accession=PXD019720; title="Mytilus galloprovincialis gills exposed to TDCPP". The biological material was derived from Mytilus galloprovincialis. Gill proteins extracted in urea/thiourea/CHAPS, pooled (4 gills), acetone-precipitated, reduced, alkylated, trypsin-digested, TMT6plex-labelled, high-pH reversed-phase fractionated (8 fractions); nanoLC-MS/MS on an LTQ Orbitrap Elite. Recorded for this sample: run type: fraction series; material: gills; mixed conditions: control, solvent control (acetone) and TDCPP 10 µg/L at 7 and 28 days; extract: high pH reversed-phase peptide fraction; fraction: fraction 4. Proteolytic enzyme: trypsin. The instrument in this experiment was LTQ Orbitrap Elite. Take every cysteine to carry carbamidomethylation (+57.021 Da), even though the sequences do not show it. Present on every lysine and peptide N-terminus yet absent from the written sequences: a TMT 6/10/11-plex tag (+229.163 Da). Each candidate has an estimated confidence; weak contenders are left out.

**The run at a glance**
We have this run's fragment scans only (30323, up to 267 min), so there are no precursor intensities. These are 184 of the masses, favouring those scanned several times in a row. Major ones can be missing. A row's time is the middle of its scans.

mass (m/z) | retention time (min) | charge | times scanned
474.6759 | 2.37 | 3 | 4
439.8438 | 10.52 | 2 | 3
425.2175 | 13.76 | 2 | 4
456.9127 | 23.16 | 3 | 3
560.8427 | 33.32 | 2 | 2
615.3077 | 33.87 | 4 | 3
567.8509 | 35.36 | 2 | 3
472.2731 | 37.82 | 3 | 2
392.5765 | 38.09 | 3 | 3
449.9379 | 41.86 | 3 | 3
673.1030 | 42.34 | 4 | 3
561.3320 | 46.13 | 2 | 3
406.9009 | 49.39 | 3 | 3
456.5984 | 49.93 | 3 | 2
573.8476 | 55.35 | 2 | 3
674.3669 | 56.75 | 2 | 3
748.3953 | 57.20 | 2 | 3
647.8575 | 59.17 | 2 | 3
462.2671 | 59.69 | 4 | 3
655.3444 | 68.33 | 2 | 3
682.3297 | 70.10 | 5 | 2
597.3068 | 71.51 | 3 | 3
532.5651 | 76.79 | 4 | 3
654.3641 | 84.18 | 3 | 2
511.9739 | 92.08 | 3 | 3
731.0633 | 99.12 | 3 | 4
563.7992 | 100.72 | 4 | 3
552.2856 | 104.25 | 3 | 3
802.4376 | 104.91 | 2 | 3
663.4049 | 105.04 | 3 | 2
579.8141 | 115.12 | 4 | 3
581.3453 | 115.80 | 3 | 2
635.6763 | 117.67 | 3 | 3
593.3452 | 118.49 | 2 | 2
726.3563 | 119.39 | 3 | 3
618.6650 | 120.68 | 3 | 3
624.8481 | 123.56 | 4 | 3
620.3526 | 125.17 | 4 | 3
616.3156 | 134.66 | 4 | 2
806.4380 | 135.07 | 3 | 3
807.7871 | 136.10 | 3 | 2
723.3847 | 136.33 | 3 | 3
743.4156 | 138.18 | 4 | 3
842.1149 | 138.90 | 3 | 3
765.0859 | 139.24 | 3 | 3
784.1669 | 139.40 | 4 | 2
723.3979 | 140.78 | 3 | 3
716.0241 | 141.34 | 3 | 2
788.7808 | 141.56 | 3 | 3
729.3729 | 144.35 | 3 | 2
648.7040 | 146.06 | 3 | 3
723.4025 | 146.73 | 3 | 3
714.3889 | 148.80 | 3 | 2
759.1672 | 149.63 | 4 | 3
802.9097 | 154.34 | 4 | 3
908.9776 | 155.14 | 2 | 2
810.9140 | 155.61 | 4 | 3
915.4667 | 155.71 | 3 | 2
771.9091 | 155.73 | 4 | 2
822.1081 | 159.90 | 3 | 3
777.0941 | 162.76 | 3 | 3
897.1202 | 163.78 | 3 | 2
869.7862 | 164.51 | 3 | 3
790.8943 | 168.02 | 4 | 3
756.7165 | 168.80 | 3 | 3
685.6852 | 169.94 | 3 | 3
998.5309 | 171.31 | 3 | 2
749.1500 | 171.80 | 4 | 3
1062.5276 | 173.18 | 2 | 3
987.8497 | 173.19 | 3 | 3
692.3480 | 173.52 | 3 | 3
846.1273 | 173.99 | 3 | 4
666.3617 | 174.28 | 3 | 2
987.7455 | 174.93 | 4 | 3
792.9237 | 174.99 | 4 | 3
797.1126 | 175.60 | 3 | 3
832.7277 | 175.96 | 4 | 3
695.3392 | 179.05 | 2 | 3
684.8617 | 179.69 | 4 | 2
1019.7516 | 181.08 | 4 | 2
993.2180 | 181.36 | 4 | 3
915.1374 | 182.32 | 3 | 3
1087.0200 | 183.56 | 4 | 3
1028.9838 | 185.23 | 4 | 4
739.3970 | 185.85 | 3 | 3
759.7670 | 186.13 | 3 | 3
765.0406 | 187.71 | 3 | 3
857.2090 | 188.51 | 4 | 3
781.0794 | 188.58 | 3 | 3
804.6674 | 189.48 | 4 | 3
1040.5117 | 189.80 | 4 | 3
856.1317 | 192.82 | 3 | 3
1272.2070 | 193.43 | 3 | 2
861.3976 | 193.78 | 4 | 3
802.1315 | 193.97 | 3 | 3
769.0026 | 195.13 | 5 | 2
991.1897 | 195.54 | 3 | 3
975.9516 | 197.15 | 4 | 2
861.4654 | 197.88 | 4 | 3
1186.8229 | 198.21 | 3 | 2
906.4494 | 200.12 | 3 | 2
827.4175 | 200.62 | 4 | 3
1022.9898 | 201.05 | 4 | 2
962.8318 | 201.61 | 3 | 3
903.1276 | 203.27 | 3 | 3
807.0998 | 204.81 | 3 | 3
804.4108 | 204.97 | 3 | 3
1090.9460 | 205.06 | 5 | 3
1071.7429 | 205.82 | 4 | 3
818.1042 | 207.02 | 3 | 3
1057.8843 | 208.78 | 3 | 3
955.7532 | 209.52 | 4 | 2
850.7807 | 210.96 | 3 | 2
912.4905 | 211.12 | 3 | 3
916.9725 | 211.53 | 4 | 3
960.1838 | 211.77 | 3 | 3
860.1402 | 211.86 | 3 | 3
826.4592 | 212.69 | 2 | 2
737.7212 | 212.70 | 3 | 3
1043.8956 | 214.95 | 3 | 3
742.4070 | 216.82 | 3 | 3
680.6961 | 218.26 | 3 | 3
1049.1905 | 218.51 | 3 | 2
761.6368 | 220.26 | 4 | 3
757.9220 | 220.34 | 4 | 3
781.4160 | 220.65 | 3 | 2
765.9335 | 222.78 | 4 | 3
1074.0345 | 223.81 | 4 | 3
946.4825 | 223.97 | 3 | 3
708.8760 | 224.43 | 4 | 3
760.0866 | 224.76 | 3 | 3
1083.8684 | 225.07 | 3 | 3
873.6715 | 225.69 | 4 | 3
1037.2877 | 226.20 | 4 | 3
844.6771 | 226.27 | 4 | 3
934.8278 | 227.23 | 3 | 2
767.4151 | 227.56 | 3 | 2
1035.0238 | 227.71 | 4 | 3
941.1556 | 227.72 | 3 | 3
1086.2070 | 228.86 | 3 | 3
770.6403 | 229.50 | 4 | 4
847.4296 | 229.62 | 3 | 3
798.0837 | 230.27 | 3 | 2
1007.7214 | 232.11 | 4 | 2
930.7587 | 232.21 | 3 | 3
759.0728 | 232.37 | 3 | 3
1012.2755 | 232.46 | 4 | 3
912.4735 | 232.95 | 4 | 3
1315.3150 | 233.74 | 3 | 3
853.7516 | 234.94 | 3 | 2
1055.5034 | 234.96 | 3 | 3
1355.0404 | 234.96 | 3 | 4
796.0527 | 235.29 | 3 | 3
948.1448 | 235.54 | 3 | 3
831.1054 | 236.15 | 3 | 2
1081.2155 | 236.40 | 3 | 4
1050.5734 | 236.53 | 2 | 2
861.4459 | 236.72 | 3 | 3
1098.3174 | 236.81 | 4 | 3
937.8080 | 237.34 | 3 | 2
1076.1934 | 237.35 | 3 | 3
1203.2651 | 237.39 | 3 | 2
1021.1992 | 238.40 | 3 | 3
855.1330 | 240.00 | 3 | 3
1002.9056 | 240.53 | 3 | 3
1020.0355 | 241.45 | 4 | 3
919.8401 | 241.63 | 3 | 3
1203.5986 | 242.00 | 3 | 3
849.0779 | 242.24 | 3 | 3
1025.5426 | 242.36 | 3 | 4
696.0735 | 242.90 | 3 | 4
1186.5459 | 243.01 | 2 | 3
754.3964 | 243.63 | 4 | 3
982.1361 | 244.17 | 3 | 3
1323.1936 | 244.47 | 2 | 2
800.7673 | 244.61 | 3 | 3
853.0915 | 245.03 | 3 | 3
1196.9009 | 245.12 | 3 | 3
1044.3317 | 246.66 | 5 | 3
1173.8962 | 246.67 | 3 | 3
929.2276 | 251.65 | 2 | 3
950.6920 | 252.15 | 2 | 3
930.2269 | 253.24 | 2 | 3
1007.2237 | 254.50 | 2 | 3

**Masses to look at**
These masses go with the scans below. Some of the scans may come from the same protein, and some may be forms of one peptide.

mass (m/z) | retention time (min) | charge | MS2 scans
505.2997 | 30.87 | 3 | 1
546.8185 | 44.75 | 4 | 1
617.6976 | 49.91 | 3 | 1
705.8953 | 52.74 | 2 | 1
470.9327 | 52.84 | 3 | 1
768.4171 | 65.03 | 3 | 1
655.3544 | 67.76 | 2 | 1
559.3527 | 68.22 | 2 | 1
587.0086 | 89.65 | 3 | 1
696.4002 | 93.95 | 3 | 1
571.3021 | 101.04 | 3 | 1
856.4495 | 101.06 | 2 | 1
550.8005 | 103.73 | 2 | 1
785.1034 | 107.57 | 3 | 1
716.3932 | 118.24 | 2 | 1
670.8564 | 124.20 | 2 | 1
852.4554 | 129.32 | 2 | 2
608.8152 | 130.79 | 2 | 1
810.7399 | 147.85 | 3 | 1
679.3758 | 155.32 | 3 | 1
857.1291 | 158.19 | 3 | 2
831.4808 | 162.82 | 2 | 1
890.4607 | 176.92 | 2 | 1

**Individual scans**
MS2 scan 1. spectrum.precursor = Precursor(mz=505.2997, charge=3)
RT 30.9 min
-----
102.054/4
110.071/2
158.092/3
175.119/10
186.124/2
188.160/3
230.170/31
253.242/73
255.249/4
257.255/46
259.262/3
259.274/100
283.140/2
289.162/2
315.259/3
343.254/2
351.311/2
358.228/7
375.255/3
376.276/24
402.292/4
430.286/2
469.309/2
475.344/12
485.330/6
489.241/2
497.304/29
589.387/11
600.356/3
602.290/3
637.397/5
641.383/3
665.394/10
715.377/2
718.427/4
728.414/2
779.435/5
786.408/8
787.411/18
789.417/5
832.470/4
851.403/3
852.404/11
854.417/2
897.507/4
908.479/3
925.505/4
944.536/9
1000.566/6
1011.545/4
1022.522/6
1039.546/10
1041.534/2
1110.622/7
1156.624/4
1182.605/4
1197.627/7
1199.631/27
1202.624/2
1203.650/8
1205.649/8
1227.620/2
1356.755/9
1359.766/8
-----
Peak identities:
102.05: Imm-E
230.17: whole tag
283.14: PAN internal
358.23: b1
376.28: y1
475.34: y2
497.30: b2-NH3
589.39: y3
665.39: b4-NH3
718.43: y4
779.44: b5-NH3
832.47: y5
897.51: a6
908.48: b6-NH3
925.51: b6
1000.57: y7
1022.52: b7-NH3
1039.55: b7
Putative peptide: QRPANENVK
Confidence in the match: very strong
From: Cysteine dioxygenase (MGAL_10B022145, A0A8B6HPZ2)

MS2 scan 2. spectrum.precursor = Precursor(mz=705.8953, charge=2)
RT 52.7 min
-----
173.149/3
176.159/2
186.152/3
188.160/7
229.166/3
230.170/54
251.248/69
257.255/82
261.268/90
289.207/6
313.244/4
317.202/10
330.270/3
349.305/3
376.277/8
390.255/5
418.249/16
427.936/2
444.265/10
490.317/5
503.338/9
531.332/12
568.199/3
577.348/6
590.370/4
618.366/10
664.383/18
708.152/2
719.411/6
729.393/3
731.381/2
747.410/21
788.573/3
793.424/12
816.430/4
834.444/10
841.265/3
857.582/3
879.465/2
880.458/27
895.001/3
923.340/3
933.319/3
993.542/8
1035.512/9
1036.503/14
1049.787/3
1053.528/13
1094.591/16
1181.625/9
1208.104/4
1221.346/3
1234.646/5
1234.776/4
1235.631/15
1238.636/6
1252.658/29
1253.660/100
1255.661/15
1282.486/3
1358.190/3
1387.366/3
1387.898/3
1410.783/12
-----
Peak identities:
230.17: whole tag
289.21: a1
317.20: b1
376.28: y1
390.26: a2
418.25: b2
490.32: y2
503.34: a3
531.33: b3
577.35: y3
590.37: a4
618.37: b4
664.38: y4
719.41: a5
729.39: b5-H2O
747.41: b5
793.42: y5
816.43: b6-H2O
834.44: b6
880.46: y6
993.54: y7
1035.51: b8
1094.59: y8
1410.78: precursor
Putative peptide: STLSESSNK
Confidence in the match: very strong
From: Uncharacterized protein (MGAL_10B077567, A0A8B6HIW0)

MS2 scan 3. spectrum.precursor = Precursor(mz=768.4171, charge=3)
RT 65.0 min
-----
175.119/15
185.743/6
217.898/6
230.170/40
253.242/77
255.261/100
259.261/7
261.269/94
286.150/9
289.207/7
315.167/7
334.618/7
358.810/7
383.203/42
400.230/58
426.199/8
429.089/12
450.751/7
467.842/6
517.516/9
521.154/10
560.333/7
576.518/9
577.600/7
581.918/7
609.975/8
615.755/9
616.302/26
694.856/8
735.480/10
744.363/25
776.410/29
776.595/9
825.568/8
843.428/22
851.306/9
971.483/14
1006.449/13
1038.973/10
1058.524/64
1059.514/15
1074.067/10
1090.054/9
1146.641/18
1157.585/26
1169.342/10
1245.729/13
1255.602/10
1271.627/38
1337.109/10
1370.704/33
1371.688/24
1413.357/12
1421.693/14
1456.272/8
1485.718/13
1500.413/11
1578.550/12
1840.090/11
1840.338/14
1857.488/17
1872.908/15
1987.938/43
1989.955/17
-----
Peak identities:
175.12: y1
230.17: whole tag
286.15: y2-NH3
289.21: a1
315.17: VSQ internal
383.20: y3-NH3
400.23: y3
616.30: y5
744.36: y6
843.43: y7
971.48: y8
1058.52: y9
1146.64: b7
1157.59: y10
1245.73: b8
1271.63: y11
1370.70: y12
1485.72: y13
Putative peptide: SGSKDVNVSQVQSEPQR
Confidence in the match: very strong
From: Ubiquinol-cytochrome c reductase iron-sulfur subunit (MGAL_10B082079, A0A8B6CGQ6)

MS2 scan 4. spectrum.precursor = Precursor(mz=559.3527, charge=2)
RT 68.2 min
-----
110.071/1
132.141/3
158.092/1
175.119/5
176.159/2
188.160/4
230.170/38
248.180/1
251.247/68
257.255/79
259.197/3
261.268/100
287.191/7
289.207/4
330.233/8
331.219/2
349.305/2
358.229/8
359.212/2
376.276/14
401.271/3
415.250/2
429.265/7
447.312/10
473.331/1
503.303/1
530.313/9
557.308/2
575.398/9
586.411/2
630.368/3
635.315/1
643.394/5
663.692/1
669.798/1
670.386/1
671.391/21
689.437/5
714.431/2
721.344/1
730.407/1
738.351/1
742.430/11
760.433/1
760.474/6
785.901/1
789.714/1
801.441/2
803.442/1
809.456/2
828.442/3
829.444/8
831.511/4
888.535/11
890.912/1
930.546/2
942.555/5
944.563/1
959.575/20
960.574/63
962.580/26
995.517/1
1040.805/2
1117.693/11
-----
Peak identities:
230.17: whole tag
259.20: a1
287.19: b1
330.23: a2
358.23: b2
376.28: y1
401.27: a3
429.27: b3
447.31: y2
643.39: a5
671.39: b5
689.44: y4
714.43: a6
742.43: b6
760.47: y5
831.51: y6
1117.69: precursor
Putative peptide: GAAELAK
Confidence in the match: weak
From: Uncharacterized protein (MGAL_10B077567, A0A8B6HIW0), if the peptide is right

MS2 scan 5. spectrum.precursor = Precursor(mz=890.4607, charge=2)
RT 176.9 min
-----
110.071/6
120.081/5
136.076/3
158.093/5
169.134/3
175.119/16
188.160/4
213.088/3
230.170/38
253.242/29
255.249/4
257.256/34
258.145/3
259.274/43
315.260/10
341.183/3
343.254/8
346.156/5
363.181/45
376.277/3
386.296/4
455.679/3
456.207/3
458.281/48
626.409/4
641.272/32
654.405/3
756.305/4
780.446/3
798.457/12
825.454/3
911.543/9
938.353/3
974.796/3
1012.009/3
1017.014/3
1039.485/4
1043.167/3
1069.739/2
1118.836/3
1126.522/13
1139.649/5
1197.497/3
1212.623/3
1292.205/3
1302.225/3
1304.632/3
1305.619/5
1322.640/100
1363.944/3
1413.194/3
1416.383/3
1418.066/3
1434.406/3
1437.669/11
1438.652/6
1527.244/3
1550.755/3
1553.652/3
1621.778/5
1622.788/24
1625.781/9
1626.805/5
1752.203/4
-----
Peak identities:
136.08: Imm-Y
158.09: y1-NH3
175.12: y1
213.09: DP internal
230.17: whole tag
258.15: SGL internal
315.26: a1
341.18: PVSG internal
343.25: b1
346.16: y3-NH3
363.18: y3
458.28: b2
626.41: a4
641.27: y5
654.41: b4
756.31: y6
780.45: b6-H2O
798.46: b6
911.54: b7
1039.49: y9
1126.52: y10
1139.65: b9
1304.63: y12-H2O
1305.62: y12-NH3
1322.64: y12
1437.67: y13
Putative peptide: IDPVSGLIDYDGMR
Confidence in the match: very strong
From: Serine hydroxymethyltransferase (MGAL_10B048734, A0A8B6GKD8)

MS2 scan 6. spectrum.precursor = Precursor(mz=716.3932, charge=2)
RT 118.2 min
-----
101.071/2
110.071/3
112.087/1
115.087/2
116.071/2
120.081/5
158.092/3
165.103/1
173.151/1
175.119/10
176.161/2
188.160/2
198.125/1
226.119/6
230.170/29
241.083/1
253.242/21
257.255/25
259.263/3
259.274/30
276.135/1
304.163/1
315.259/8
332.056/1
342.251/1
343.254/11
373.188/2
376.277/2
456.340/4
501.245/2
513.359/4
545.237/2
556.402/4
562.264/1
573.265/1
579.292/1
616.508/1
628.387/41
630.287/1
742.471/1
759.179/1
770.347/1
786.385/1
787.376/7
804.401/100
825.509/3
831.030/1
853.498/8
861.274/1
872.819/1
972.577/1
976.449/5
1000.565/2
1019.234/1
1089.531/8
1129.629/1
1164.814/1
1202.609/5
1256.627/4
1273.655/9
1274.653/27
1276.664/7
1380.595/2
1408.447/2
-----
Peak identities:
101.07: Imm-Q
112.09: Imm-R-NH3
120.08: Imm-F
158.09: y1-NH3
175.12: y1
198.13: PQ-CO internal
226.12: PQ internal
230.17: whole tag
276.14: QF internal
304.16: y2
315.26: a1
343.25: b1
373.19: PQF internal
456.34: b2
501.25: PQFQ internal
513.36: b3
562.26: y4-NH3
579.29: y4
628.39: b4
630.29: PQFQE internal
786.39: y6-H2O
787.38: y6-NH3
804.40: y6
825.51: a6
853.50: b6
972.58: a7
976.45: y8
1000.57: b7
1089.53: y9
Putative peptide: LLGDPQFQER
Confidence in the match: very strong
From: Uncharacterized protein (MGAL_10B041226, A0A8B6HMV5)

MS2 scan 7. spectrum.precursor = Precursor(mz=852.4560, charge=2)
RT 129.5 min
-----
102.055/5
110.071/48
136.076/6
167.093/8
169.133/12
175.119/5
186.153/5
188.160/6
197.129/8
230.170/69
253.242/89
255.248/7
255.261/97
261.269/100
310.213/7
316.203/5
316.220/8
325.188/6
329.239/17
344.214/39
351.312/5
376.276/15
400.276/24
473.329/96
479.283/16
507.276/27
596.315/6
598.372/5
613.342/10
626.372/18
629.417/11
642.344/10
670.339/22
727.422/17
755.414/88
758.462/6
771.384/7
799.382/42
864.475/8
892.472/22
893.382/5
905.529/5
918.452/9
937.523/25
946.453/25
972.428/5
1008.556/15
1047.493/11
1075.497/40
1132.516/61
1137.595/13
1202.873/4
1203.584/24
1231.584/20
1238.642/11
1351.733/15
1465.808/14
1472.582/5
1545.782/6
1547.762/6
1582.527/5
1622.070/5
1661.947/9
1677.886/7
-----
Peak identities:
102.06: Imm-E
136.08: Imm-Y
230.17: whole tag
316.22: a1
344.21: b1
376.28: y1
473.33: y2
479.28: a2
507.28: b2
629.42: y4
642.34: a3
670.34: b3
758.46: y5
771.38: a4
799.38: b4
905.53: y6
918.45: a5
946.45: b5
1047.49: a6
1075.50: b6
1132.52: b7
1203.58: a8
1231.58: b8
Putative peptide: NYYEFEGVPK
Confidence in the match: very strong
From: Uncharacterized protein (MGAL_10B070086, A0A8B6HSY5)

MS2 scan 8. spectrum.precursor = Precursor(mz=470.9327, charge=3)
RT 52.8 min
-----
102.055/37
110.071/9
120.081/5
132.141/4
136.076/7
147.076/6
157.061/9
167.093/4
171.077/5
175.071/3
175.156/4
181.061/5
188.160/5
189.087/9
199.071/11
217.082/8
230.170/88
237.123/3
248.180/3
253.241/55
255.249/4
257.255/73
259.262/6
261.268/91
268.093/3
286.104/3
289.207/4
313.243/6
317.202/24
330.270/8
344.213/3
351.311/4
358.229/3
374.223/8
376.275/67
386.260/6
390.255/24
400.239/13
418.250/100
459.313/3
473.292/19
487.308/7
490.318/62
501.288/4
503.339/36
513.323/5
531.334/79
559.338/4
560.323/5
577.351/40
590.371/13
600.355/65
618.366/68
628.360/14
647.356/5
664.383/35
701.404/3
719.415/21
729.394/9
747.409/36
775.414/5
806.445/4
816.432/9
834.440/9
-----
The same neutral mass as scan 2, in a different charge state and at about the same time. Recurring here: scan 2's b3, b4, b5, b6, y1, y2, y3 and y4.
Peak identities:
102.06: Imm-E
147.08: SS-CO internal
157.06: SS-H2O internal
175.07: SS internal
189.09: SE-CO internal
199.07: SE-H2O internal
217.08: SE internal
230.17: whole tag
289.21: a1
317.20: b1
376.28: y1
390.26: a2
400.24: b2-H2O
418.25: b2
473.29: y2-NH3
490.32: y2
503.34: a3
513.32: b3-H2O
531.33: b3
559.34: y3-H2O
560.32: y3-NH3
577.35: y3
590.37: a4
600.36: b4-H2O
618.37: b4
647.36: y4-NH3
664.38: y4
719.42: a5
729.39: b5-H2O
747.41: b5
775.41: y5-H2O
806.45: a6
816.43: b6-H2O
834.44: b6
Putative peptide: STLSESSNK
Confidence in the match: very strong
From: Uncharacterized protein (MGAL_10B077567, A0A8B6HIW0)

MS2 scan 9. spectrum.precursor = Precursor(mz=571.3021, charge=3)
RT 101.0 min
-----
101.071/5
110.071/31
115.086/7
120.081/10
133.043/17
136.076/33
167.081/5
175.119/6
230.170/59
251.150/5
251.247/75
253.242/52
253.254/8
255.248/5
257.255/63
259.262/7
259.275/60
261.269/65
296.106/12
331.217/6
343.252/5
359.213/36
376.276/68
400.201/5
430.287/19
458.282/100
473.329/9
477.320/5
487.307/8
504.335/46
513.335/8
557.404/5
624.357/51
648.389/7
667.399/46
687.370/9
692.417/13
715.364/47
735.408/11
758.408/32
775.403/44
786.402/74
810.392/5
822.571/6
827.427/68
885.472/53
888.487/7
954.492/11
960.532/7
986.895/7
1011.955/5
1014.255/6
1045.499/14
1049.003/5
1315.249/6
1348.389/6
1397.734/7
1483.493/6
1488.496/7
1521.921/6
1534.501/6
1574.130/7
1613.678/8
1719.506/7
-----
Peak identities:
101.07: Imm-Q
133.04: Imm-C(cam)
136.08: Imm-Y
230.17: whole tag
331.22: a1
359.21: b1
376.28: y1
430.29: a2
458.28: b2
487.31: y2-NH3
504.34: y2
667.40: y3
687.37: a4
715.36: b4
758.41: a5
786.40: b5
827.43: y4
885.47: b6
1045.50: b7
Putative peptide: EVPCAVCYQK
Confidence in the match: very strong
From: Short-chain collagen C4-like (MGAL_10B066471, A0A8B6GUH0)

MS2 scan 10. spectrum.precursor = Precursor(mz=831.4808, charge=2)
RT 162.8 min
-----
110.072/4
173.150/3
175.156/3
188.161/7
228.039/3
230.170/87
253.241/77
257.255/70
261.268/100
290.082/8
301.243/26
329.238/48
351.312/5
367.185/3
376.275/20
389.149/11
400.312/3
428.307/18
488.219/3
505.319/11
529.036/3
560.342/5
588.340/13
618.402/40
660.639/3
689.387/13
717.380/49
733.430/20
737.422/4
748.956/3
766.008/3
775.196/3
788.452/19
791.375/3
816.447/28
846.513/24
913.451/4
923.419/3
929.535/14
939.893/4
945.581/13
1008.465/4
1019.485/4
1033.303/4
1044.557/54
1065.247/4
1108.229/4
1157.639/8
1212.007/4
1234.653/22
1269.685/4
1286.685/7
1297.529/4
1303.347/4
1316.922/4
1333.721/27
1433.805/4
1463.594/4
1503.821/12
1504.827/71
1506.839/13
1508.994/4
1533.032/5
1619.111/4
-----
Peak identities:
230.17: whole tag
290.08: CE internal
301.24: a1
329.24: b1
376.28: y1
389.15: VCE internal
400.31: a2
428.31: b2
488.22: VCEV internal
505.32: y2
560.34: a3
588.34: b3
618.40: y3
689.39: a4
717.38: b4
733.43: y4
788.45: a5
816.45: b5
846.51: y5
929.54: b6
945.58: y6
1044.56: b7
1157.64: b8
1234.65: y8
1286.69: b9
1333.72: y9
Putative peptide: VVCEVLDLEK
Confidence in the match: very strong
From: Protein DEK (MGAL_10B037649, A0A8B6DCF7)

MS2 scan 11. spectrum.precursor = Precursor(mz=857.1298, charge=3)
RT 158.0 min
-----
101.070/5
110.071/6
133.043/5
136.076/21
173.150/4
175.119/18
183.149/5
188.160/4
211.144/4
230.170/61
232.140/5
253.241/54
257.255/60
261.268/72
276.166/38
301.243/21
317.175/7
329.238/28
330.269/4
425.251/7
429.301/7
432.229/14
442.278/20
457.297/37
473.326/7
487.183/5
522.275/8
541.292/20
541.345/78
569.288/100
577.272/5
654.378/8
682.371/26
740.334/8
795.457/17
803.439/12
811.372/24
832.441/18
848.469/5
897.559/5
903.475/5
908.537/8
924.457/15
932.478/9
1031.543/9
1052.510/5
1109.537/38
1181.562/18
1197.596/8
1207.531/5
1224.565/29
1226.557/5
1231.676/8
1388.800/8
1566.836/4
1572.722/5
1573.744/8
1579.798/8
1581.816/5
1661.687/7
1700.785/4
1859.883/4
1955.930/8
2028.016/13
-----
Peak identities:
101.07: Imm-Q
136.08: Imm-Y
175.12: y1
230.17: whole tag
232.14: y2
301.24: a1
329.24: b1
425.25: y4-NH3
429.30: a2
442.28: y4
457.30: b2
541.35: y5
803.44: y7
832.44: b5
903.48: b6
932.48: y8
1031.54: y9
1181.56: b8
1388.80: y10
Putative peptide: VQPYDAYDKVEFDVPIGR
Confidence in the match: very strong
From: Complex I-49kD (MGAL_10B067506, A0A8B6F6I0)

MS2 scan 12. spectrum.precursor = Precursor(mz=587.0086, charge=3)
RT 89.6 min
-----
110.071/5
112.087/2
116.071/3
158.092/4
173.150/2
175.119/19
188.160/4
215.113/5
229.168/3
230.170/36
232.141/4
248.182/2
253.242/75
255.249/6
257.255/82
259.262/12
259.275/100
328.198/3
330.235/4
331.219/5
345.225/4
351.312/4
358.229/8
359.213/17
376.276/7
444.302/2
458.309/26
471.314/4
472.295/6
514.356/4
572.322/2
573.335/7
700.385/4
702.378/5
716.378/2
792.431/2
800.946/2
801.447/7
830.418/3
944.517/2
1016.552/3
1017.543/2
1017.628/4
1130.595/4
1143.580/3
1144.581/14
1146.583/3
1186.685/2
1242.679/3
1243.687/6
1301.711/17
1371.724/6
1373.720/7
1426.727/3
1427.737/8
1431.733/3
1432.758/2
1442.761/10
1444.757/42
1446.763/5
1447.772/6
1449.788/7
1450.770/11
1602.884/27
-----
Peak identities:
112.09: Imm-R-NH3
158.09: y1-NH3
175.12: y1
215.11: y2-NH3
230.17: whole tag
232.14: y2
328.20: y3-NH3
331.22: a1
345.23: y3
359.21: b1
444.30: a2
458.31: y4
472.30: b2
573.34: y5
700.39: b4
702.38: y6
1186.69: b6
1301.71: b7
Putative peptide: EINNKEDIIGR
Confidence in the match: very strong
From: Uncharacterized protein (MGAL_10B026829, A0A8B6HMS4)

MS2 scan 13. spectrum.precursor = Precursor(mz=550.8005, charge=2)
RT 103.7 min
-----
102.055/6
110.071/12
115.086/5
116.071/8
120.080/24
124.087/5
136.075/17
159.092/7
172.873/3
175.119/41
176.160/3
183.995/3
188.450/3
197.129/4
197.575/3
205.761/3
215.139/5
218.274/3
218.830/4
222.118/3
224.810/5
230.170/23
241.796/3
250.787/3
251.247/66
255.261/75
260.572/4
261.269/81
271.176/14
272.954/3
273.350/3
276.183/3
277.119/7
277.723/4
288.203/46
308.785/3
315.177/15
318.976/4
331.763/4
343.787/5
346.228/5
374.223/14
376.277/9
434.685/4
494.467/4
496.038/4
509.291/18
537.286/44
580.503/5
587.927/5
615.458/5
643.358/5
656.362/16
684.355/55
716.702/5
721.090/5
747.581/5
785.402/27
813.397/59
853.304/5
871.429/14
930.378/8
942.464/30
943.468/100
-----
Peak identities:
102.06: Imm-E
120.08: Imm-F
136.08: Imm-Y
175.12: y1
230.17: whole tag
271.18: y2-NH3
288.20: y2
346.23: a2
374.22: b2
509.29: a3
537.29: b3
656.36: a4
684.36: b4
785.40: a5
813.40: b5
Putative peptide: GSYFEIR
Confidence in the match: strong
From: EF-hand domain-containing protein (MGAL_10B044847, A0A8B6BEK1)

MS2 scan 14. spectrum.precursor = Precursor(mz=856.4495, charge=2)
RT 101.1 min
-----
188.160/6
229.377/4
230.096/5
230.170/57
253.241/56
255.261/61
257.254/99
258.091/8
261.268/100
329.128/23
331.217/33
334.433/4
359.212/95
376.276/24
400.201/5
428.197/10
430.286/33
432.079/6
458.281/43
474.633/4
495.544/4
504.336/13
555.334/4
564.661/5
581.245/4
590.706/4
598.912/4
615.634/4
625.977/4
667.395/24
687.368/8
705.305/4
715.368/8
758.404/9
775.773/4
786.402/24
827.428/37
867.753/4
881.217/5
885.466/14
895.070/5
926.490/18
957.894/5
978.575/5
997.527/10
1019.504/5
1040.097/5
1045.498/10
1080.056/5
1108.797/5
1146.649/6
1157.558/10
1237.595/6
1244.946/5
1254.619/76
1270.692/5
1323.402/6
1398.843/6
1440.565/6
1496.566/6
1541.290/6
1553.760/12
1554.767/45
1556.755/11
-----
The same neutral mass as scan 9, in a different charge state and at about the same time. The peaks in common include that scan's b4, b5, b6, b7, y1, y2, y3 and y4.
Peak identities:
230.10: PC-CO internal
230.17: whole tag
258.09: PC internal
329.13: PCA internal
331.22: a1
359.21: b1
376.28: y1
428.20: VPCA internal
430.29: a2
458.28: b2
504.34: y2
555.33: b3
667.40: y3
687.37: a4
715.37: b4
758.40: a5
786.40: b5
827.43: y4
885.47: b6
926.49: y5
997.53: y6
1045.50: b7
1157.56: y7
1237.60: y8-NH3
1254.62: y8
Putative peptide: EVPCAVCYQK
Confidence in the match: very strong
From: Short-chain collagen C4-like (MGAL_10B066471, A0A8B6GUH0)

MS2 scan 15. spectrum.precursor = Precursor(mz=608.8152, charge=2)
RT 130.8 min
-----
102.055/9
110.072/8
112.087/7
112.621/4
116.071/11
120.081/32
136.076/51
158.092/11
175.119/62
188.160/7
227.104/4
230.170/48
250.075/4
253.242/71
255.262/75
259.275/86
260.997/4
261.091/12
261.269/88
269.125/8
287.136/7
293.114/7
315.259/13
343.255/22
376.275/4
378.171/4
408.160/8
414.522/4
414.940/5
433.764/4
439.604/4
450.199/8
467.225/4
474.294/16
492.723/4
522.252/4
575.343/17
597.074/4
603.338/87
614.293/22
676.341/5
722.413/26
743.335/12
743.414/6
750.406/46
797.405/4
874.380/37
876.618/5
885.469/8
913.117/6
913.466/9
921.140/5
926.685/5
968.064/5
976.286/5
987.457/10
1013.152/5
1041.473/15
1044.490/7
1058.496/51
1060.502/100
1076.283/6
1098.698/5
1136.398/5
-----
Peak identities:
102.06: Imm-E
112.09: Imm-R-NH3
120.08: Imm-F
136.08: Imm-Y
158.09: y1-NH3
175.12: y1
230.17: whole tag
287.14: y2-NH3
315.26: a1
343.26: b1
408.16: MEF internal
450.20: y3-NH3
467.23: y3
474.29: b2
575.34: a3
603.34: b3
614.29: y4
722.41: a4
743.34: y5
750.41: b4
874.38: y6
885.47: a5
913.47: b5
Putative peptide: LMEFYER
Confidence in the match: very strong
From: Complex I-49kD (MGAL_10B067506, A0A8B6F6I0)

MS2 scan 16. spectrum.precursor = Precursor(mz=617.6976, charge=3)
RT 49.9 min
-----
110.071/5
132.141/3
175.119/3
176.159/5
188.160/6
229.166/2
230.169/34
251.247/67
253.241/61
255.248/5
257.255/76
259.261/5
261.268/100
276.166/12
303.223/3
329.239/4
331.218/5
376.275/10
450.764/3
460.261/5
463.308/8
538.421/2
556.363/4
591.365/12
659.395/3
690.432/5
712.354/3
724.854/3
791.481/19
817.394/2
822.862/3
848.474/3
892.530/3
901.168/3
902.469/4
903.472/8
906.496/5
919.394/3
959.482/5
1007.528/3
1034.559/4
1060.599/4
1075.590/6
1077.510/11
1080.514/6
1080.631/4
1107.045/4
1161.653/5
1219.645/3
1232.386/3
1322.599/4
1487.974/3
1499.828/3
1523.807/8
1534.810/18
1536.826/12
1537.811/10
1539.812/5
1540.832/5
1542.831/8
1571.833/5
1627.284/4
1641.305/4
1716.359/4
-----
Peak identities:
230.17: whole tag
303.22: a1
331.22: b1
376.28: y1
460.26: b2
463.31: y2
591.37: y3
690.43: y4
791.48: y5
906.50: y6
1034.56: y7
1060.60: b5
1161.65: b6
Putative peptide: TEKQDTVQSK
Confidence in the match: strong
From: Protein DEK (MGAL_10B037649, A0A8B6DCF7)

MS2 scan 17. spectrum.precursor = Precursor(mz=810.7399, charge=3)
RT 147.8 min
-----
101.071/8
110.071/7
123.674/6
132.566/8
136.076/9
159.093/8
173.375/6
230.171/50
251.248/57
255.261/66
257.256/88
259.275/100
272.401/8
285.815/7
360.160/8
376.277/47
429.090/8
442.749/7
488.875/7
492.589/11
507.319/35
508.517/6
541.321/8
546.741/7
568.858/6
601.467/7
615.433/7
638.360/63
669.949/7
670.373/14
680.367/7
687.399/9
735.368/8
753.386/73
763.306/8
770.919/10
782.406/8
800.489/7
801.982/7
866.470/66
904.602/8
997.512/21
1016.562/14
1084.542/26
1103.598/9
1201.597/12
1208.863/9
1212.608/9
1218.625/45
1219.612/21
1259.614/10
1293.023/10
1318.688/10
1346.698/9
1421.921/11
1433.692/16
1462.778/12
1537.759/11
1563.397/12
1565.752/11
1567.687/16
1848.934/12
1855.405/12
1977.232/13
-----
Peak identities:
101.07: Imm-Q
230.17: whole tag
360.16: MLD internal
376.28: y1
507.32: y2
638.36: y3
670.37: b4-NH3
687.40: b4
735.37: y4-H2O
753.39: y4
800.49: b5
866.47: y5
997.51: y6
1016.56: b7
1084.54: y7
1103.60: b8
1201.60: b9-NH3
1212.61: y8
1218.63: b9
1318.69: a10
1346.70: b10
Putative peptide: RDSVLSESDQSMLDMMK
Confidence in the match: very strong
From: Short-chain collagen C4-like (MGAL_10B066471, A0A8B6GUH0)

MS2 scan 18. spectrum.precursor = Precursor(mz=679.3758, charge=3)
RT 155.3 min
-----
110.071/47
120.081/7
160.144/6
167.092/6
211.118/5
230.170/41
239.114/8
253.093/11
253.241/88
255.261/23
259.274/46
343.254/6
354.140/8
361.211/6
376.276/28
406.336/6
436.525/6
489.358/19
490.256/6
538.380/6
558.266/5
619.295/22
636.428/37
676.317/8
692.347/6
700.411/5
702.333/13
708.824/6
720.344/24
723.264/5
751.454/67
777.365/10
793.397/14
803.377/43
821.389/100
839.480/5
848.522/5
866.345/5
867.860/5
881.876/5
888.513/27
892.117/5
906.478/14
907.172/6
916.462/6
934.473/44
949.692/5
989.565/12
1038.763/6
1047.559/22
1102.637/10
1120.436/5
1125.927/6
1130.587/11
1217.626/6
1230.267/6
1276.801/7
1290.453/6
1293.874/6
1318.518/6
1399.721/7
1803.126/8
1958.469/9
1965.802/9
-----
Peak identities:
110.07: Imm-H
120.08: Imm-F
211.12: TH-CO internal
230.17: whole tag
239.11: TH internal
253.09: HD internal
354.14: THD internal
361.21: b1
376.28: y1
489.36: y2
490.26: b2
619.30: b3
636.43: y3
692.35: a4
700.41: y10-H2O^2
702.33: b4-H2O
720.34: b4
751.45: y4
793.40: a5
803.38: b5-H2O
821.39: b5
888.51: y5
906.48: a6
916.46: b6-H2O
934.47: b6
989.57: y6
1047.56: b7
1102.64: y7
1130.59: b8-H2O
Putative peptide: MEETTILTHDFLK
Confidence in the match: very strong
From: Cysteine dioxygenase (MGAL_10B022145, A0A8B6HPZ2)

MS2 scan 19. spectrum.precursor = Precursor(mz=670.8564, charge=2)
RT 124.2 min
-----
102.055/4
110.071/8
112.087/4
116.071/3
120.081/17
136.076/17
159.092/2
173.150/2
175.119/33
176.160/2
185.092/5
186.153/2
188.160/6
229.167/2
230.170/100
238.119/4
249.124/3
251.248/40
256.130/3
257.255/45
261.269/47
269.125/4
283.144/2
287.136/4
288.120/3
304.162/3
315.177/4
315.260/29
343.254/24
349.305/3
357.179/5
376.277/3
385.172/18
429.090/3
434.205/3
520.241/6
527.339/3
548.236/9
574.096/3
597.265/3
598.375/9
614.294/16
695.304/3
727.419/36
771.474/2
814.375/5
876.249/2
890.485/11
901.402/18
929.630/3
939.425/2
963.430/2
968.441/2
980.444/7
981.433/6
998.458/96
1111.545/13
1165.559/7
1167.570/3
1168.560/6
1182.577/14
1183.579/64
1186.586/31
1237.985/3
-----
Peak identities:
102.06: Imm-E
112.09: Imm-R-NH3
120.08: Imm-F
136.08: Imm-Y
175.12: y1
185.09: PS internal
230.17: whole tag
238.12: PSA-H2O internal
256.13: PSA internal
287.14: y2-NH3
288.12: SAE internal
304.16: y2
315.26: a1
343.25: b1
385.17: PSAE internal
434.21: y3-NH3
527.34: b3
548.24: PSAEY internal
597.27: y4-NH3
598.38: b4
614.29: y4
695.30: PSAEYF internal
727.42: b5
814.38: y6
890.49: b6
901.40: y7
980.44: y8-H2O
981.43: y8-NH3
998.46: y8
Putative peptide: LPSAEYFER
Confidence in the match: very strong
From: Transporter (MGAL_10B035031, A0A8B6HP71)

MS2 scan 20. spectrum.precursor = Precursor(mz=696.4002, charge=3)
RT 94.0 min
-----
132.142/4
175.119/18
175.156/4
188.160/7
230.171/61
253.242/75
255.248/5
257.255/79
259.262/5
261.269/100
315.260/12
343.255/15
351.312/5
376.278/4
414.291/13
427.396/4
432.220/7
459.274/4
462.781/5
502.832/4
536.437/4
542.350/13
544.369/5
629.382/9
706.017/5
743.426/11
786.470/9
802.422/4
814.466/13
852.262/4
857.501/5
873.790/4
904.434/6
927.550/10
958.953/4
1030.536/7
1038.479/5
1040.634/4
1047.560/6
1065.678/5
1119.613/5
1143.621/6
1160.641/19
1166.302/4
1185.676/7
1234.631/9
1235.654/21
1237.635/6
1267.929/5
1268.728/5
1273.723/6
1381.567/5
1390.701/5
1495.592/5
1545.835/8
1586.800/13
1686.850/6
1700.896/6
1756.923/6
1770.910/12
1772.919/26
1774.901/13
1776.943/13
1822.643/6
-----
Peak identities:
175.12: y1
230.17: whole tag
315.26: a1
343.26: b1
414.29: b2
432.22: y3
542.35: b3
629.38: b4
743.43: b5
786.47: a6
814.47: b6
927.55: b7
1030.54: y6-NH3
1040.63: b8
1047.56: y6
1143.62: y7-NH3
1160.64: y7
1273.72: y8
1545.84: y11
Putative peptide: LAQSNAILKEEQER
Confidence in the match: very strong
From: Beta-taxilin (MGAL_10B076105, A0A8B6EQC4)

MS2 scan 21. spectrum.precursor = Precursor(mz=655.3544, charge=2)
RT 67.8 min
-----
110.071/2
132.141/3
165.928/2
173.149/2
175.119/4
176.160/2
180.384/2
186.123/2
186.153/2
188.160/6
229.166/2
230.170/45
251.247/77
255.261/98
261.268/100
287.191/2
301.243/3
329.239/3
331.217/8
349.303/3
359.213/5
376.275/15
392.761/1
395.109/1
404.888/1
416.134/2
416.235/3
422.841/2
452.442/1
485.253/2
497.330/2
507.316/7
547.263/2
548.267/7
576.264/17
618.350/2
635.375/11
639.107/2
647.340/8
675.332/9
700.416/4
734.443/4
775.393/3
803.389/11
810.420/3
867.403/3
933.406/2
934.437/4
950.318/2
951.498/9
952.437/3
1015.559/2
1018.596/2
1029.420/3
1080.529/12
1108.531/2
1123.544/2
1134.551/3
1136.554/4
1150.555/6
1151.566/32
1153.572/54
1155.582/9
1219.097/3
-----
Peak identities:
230.17: whole tag
331.22: a1
359.21: b1
376.28: y1
416.24: b2
507.32: y2
548.27: a3
576.26: b3
618.35: y3-NH3
635.38: y3
647.34: a4
675.33: b4
734.44: y4
775.39: a5
803.39: b5
934.44: b6
951.50: y6
Putative peptide: EGCVQMK
Confidence in the match: very strong
From: EF-hand domain-containing protein (MGAL_10B044847, A0A8B6BEK1)

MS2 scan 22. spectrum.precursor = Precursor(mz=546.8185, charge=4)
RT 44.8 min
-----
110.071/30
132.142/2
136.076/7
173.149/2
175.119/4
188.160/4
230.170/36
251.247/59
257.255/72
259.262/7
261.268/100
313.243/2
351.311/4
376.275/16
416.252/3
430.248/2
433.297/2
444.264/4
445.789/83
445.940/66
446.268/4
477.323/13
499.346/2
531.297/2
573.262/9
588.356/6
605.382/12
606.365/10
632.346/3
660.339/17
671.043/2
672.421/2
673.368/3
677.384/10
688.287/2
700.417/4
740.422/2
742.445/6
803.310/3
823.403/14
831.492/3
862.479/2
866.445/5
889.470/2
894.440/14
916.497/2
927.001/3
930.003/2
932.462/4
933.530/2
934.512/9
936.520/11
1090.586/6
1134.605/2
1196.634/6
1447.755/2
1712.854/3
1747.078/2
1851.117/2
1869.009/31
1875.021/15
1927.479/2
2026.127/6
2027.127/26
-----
Peak identities:
230.17: whole tag
376.28: y1
416.25: b3^2
588.36: y3-H2O
606.37: y3
677.38: y8^2
831.49: b3
1134.61: b6
Putative peptide: KEDSSESKTEK
Confidence in the match: weak
From: Protein DEK (MGAL_10B037649, A0A8B6DCF7), if the peptide is right

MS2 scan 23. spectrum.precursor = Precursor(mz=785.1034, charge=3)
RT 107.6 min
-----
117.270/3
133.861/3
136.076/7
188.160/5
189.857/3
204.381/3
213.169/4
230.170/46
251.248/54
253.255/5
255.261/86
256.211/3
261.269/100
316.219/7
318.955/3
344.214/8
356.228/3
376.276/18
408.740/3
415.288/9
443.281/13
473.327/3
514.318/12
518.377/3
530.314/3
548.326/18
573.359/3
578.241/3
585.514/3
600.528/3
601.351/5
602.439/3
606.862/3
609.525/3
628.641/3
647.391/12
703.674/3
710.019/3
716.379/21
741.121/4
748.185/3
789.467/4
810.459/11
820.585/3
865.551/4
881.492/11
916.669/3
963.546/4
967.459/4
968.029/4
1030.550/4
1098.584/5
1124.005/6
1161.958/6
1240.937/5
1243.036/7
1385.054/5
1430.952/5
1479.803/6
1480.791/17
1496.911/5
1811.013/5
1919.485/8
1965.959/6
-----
Peak identities:
136.08: Imm-Y
230.17: whole tag
316.22: a1
344.21: b1
376.28: y1
415.29: a2
443.28: b2
514.32: b3
530.31: y3-H2O
548.33: y3
573.36: a4
601.35: b4
647.39: y4
716.38: b5
810.46: y5
881.49: y6
Putative peptide: NVASN[Deamidated]GKDNLAYVGDK
Confidence in the match: strong
From: Transporter (MGAL_10B035031, A0A8B6HP71)

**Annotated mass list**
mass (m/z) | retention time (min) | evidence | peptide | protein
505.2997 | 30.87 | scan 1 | QRPANENVK | Cysteine dioxygenase (A0A8B6HPZ2)
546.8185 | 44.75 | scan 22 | KEDSSESKTEK (only a guess) | Protein DEK (A0A8B6DCF7), if the peptide is right
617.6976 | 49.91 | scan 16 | TEKQDTVQSK | Protein DEK (A0A8B6DCF7)
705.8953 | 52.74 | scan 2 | STLSESSNK | Uncharacterized protein (A0A8B6HIW0)
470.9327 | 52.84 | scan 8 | STLSESSNK | Uncharacterized protein (A0A8B6HIW0)
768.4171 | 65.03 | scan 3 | SGSKDVNVSQVQSEPQR | Ubiquinol-cytochrome c reductase iron-sulfur subunit (A0A8B6CGQ6)
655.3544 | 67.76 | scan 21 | EGCVQMK | EF-hand domain-containing protein (A0A8B6BEK1)
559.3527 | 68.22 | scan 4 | GAAELAK (only a guess) | Uncharacterized protein (A0A8B6HIW0), if the peptide is right
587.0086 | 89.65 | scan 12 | EINNKEDIIGR | Uncharacterized protein (A0A8B6HMS4)
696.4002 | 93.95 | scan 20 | LAQSNAILKEEQER | Beta-taxilin (A0A8B6EQC4)
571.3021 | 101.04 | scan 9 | EVPCAVCYQK | Short-chain collagen C4-like (A0A8B6GUH0)
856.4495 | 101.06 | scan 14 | EVPCAVCYQK | Short-chain collagen C4-like (A0A8B6GUH0)
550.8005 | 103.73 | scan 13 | GSYFEIR | EF-hand domain-containing protein (A0A8B6BEK1)
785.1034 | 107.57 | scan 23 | NVASN[Deamidated]GKDNLAYVGDK | Transporter (A0A8B6HP71)
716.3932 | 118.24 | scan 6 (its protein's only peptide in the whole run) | LLGDPQFQER | Uncharacterized protein (A0A8B6HMV5) (rests on one peptide)
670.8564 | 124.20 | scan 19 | LPSAEYFER | Transporter (A0A8B6HP71)
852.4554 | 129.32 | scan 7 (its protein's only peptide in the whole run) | NYYEFEGVPK | Uncharacterized protein (A0A8B6HSY5) (rests on one peptide)
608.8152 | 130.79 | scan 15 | LMEFYER | Complex I-49kD (A0A8B6F6I0)
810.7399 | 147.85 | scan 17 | RDSVLSESDQSMLDMMK | Short-chain collagen C4-like (A0A8B6GUH0)
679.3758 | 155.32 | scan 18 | MEETTILTHDFLK | Cysteine dioxygenase (A0A8B6HPZ2)
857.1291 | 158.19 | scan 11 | VQPYDAYDKVEFDVPIGR | Complex I-49kD (A0A8B6F6I0)
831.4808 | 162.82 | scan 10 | VVCEVLDLEK | Protein DEK (A0A8B6DCF7)
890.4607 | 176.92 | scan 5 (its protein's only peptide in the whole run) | IDPVSGLIDYDGMR | Serine hydroxymethyltransferase (A0A8B6GKD8) (rests on one peptide)

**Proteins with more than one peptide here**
- Scans 1 and 18: 2 peptides of Cysteine dioxygenase (MGAL_10B022145, A0A8B6HPZ2). These scans cover residues 6-14 and 121-133 of its 429 residues.
- Scans 9, 14 and 17: 2 peptides of Short-chain collagen C4-like (MGAL_10B066471, A0A8B6GUH0). These scans cover residues 23-39 and 141-150 of its 238 residues.
- Scans 10 and 16: 2 peptides of Protein DEK (MGAL_10B037649, A0A8B6DCF7). These scans cover residues 52-61 and 245-254 of its 473 residues. Scan 22 may belong here too.
- Scans 11 and 15: 2 peptides of Complex I-49kD (MGAL_10B067506, A0A8B6F6I0). These scans cover residues 216-222 and 311-328 of its 469 residues.
- Scans 13 and 21: 2 peptides of EF-hand domain-containing protein (MGAL_10B044847, A0A8B6BEK1). These scans cover residues 157-163 and 392-398 of its 948 residues.
- Scans 19 and 23: 2 peptides of Transporter (MGAL_10B035031, A0A8B6HP71). These scans cover residues 314-322 and 729-744 of its 756 residues.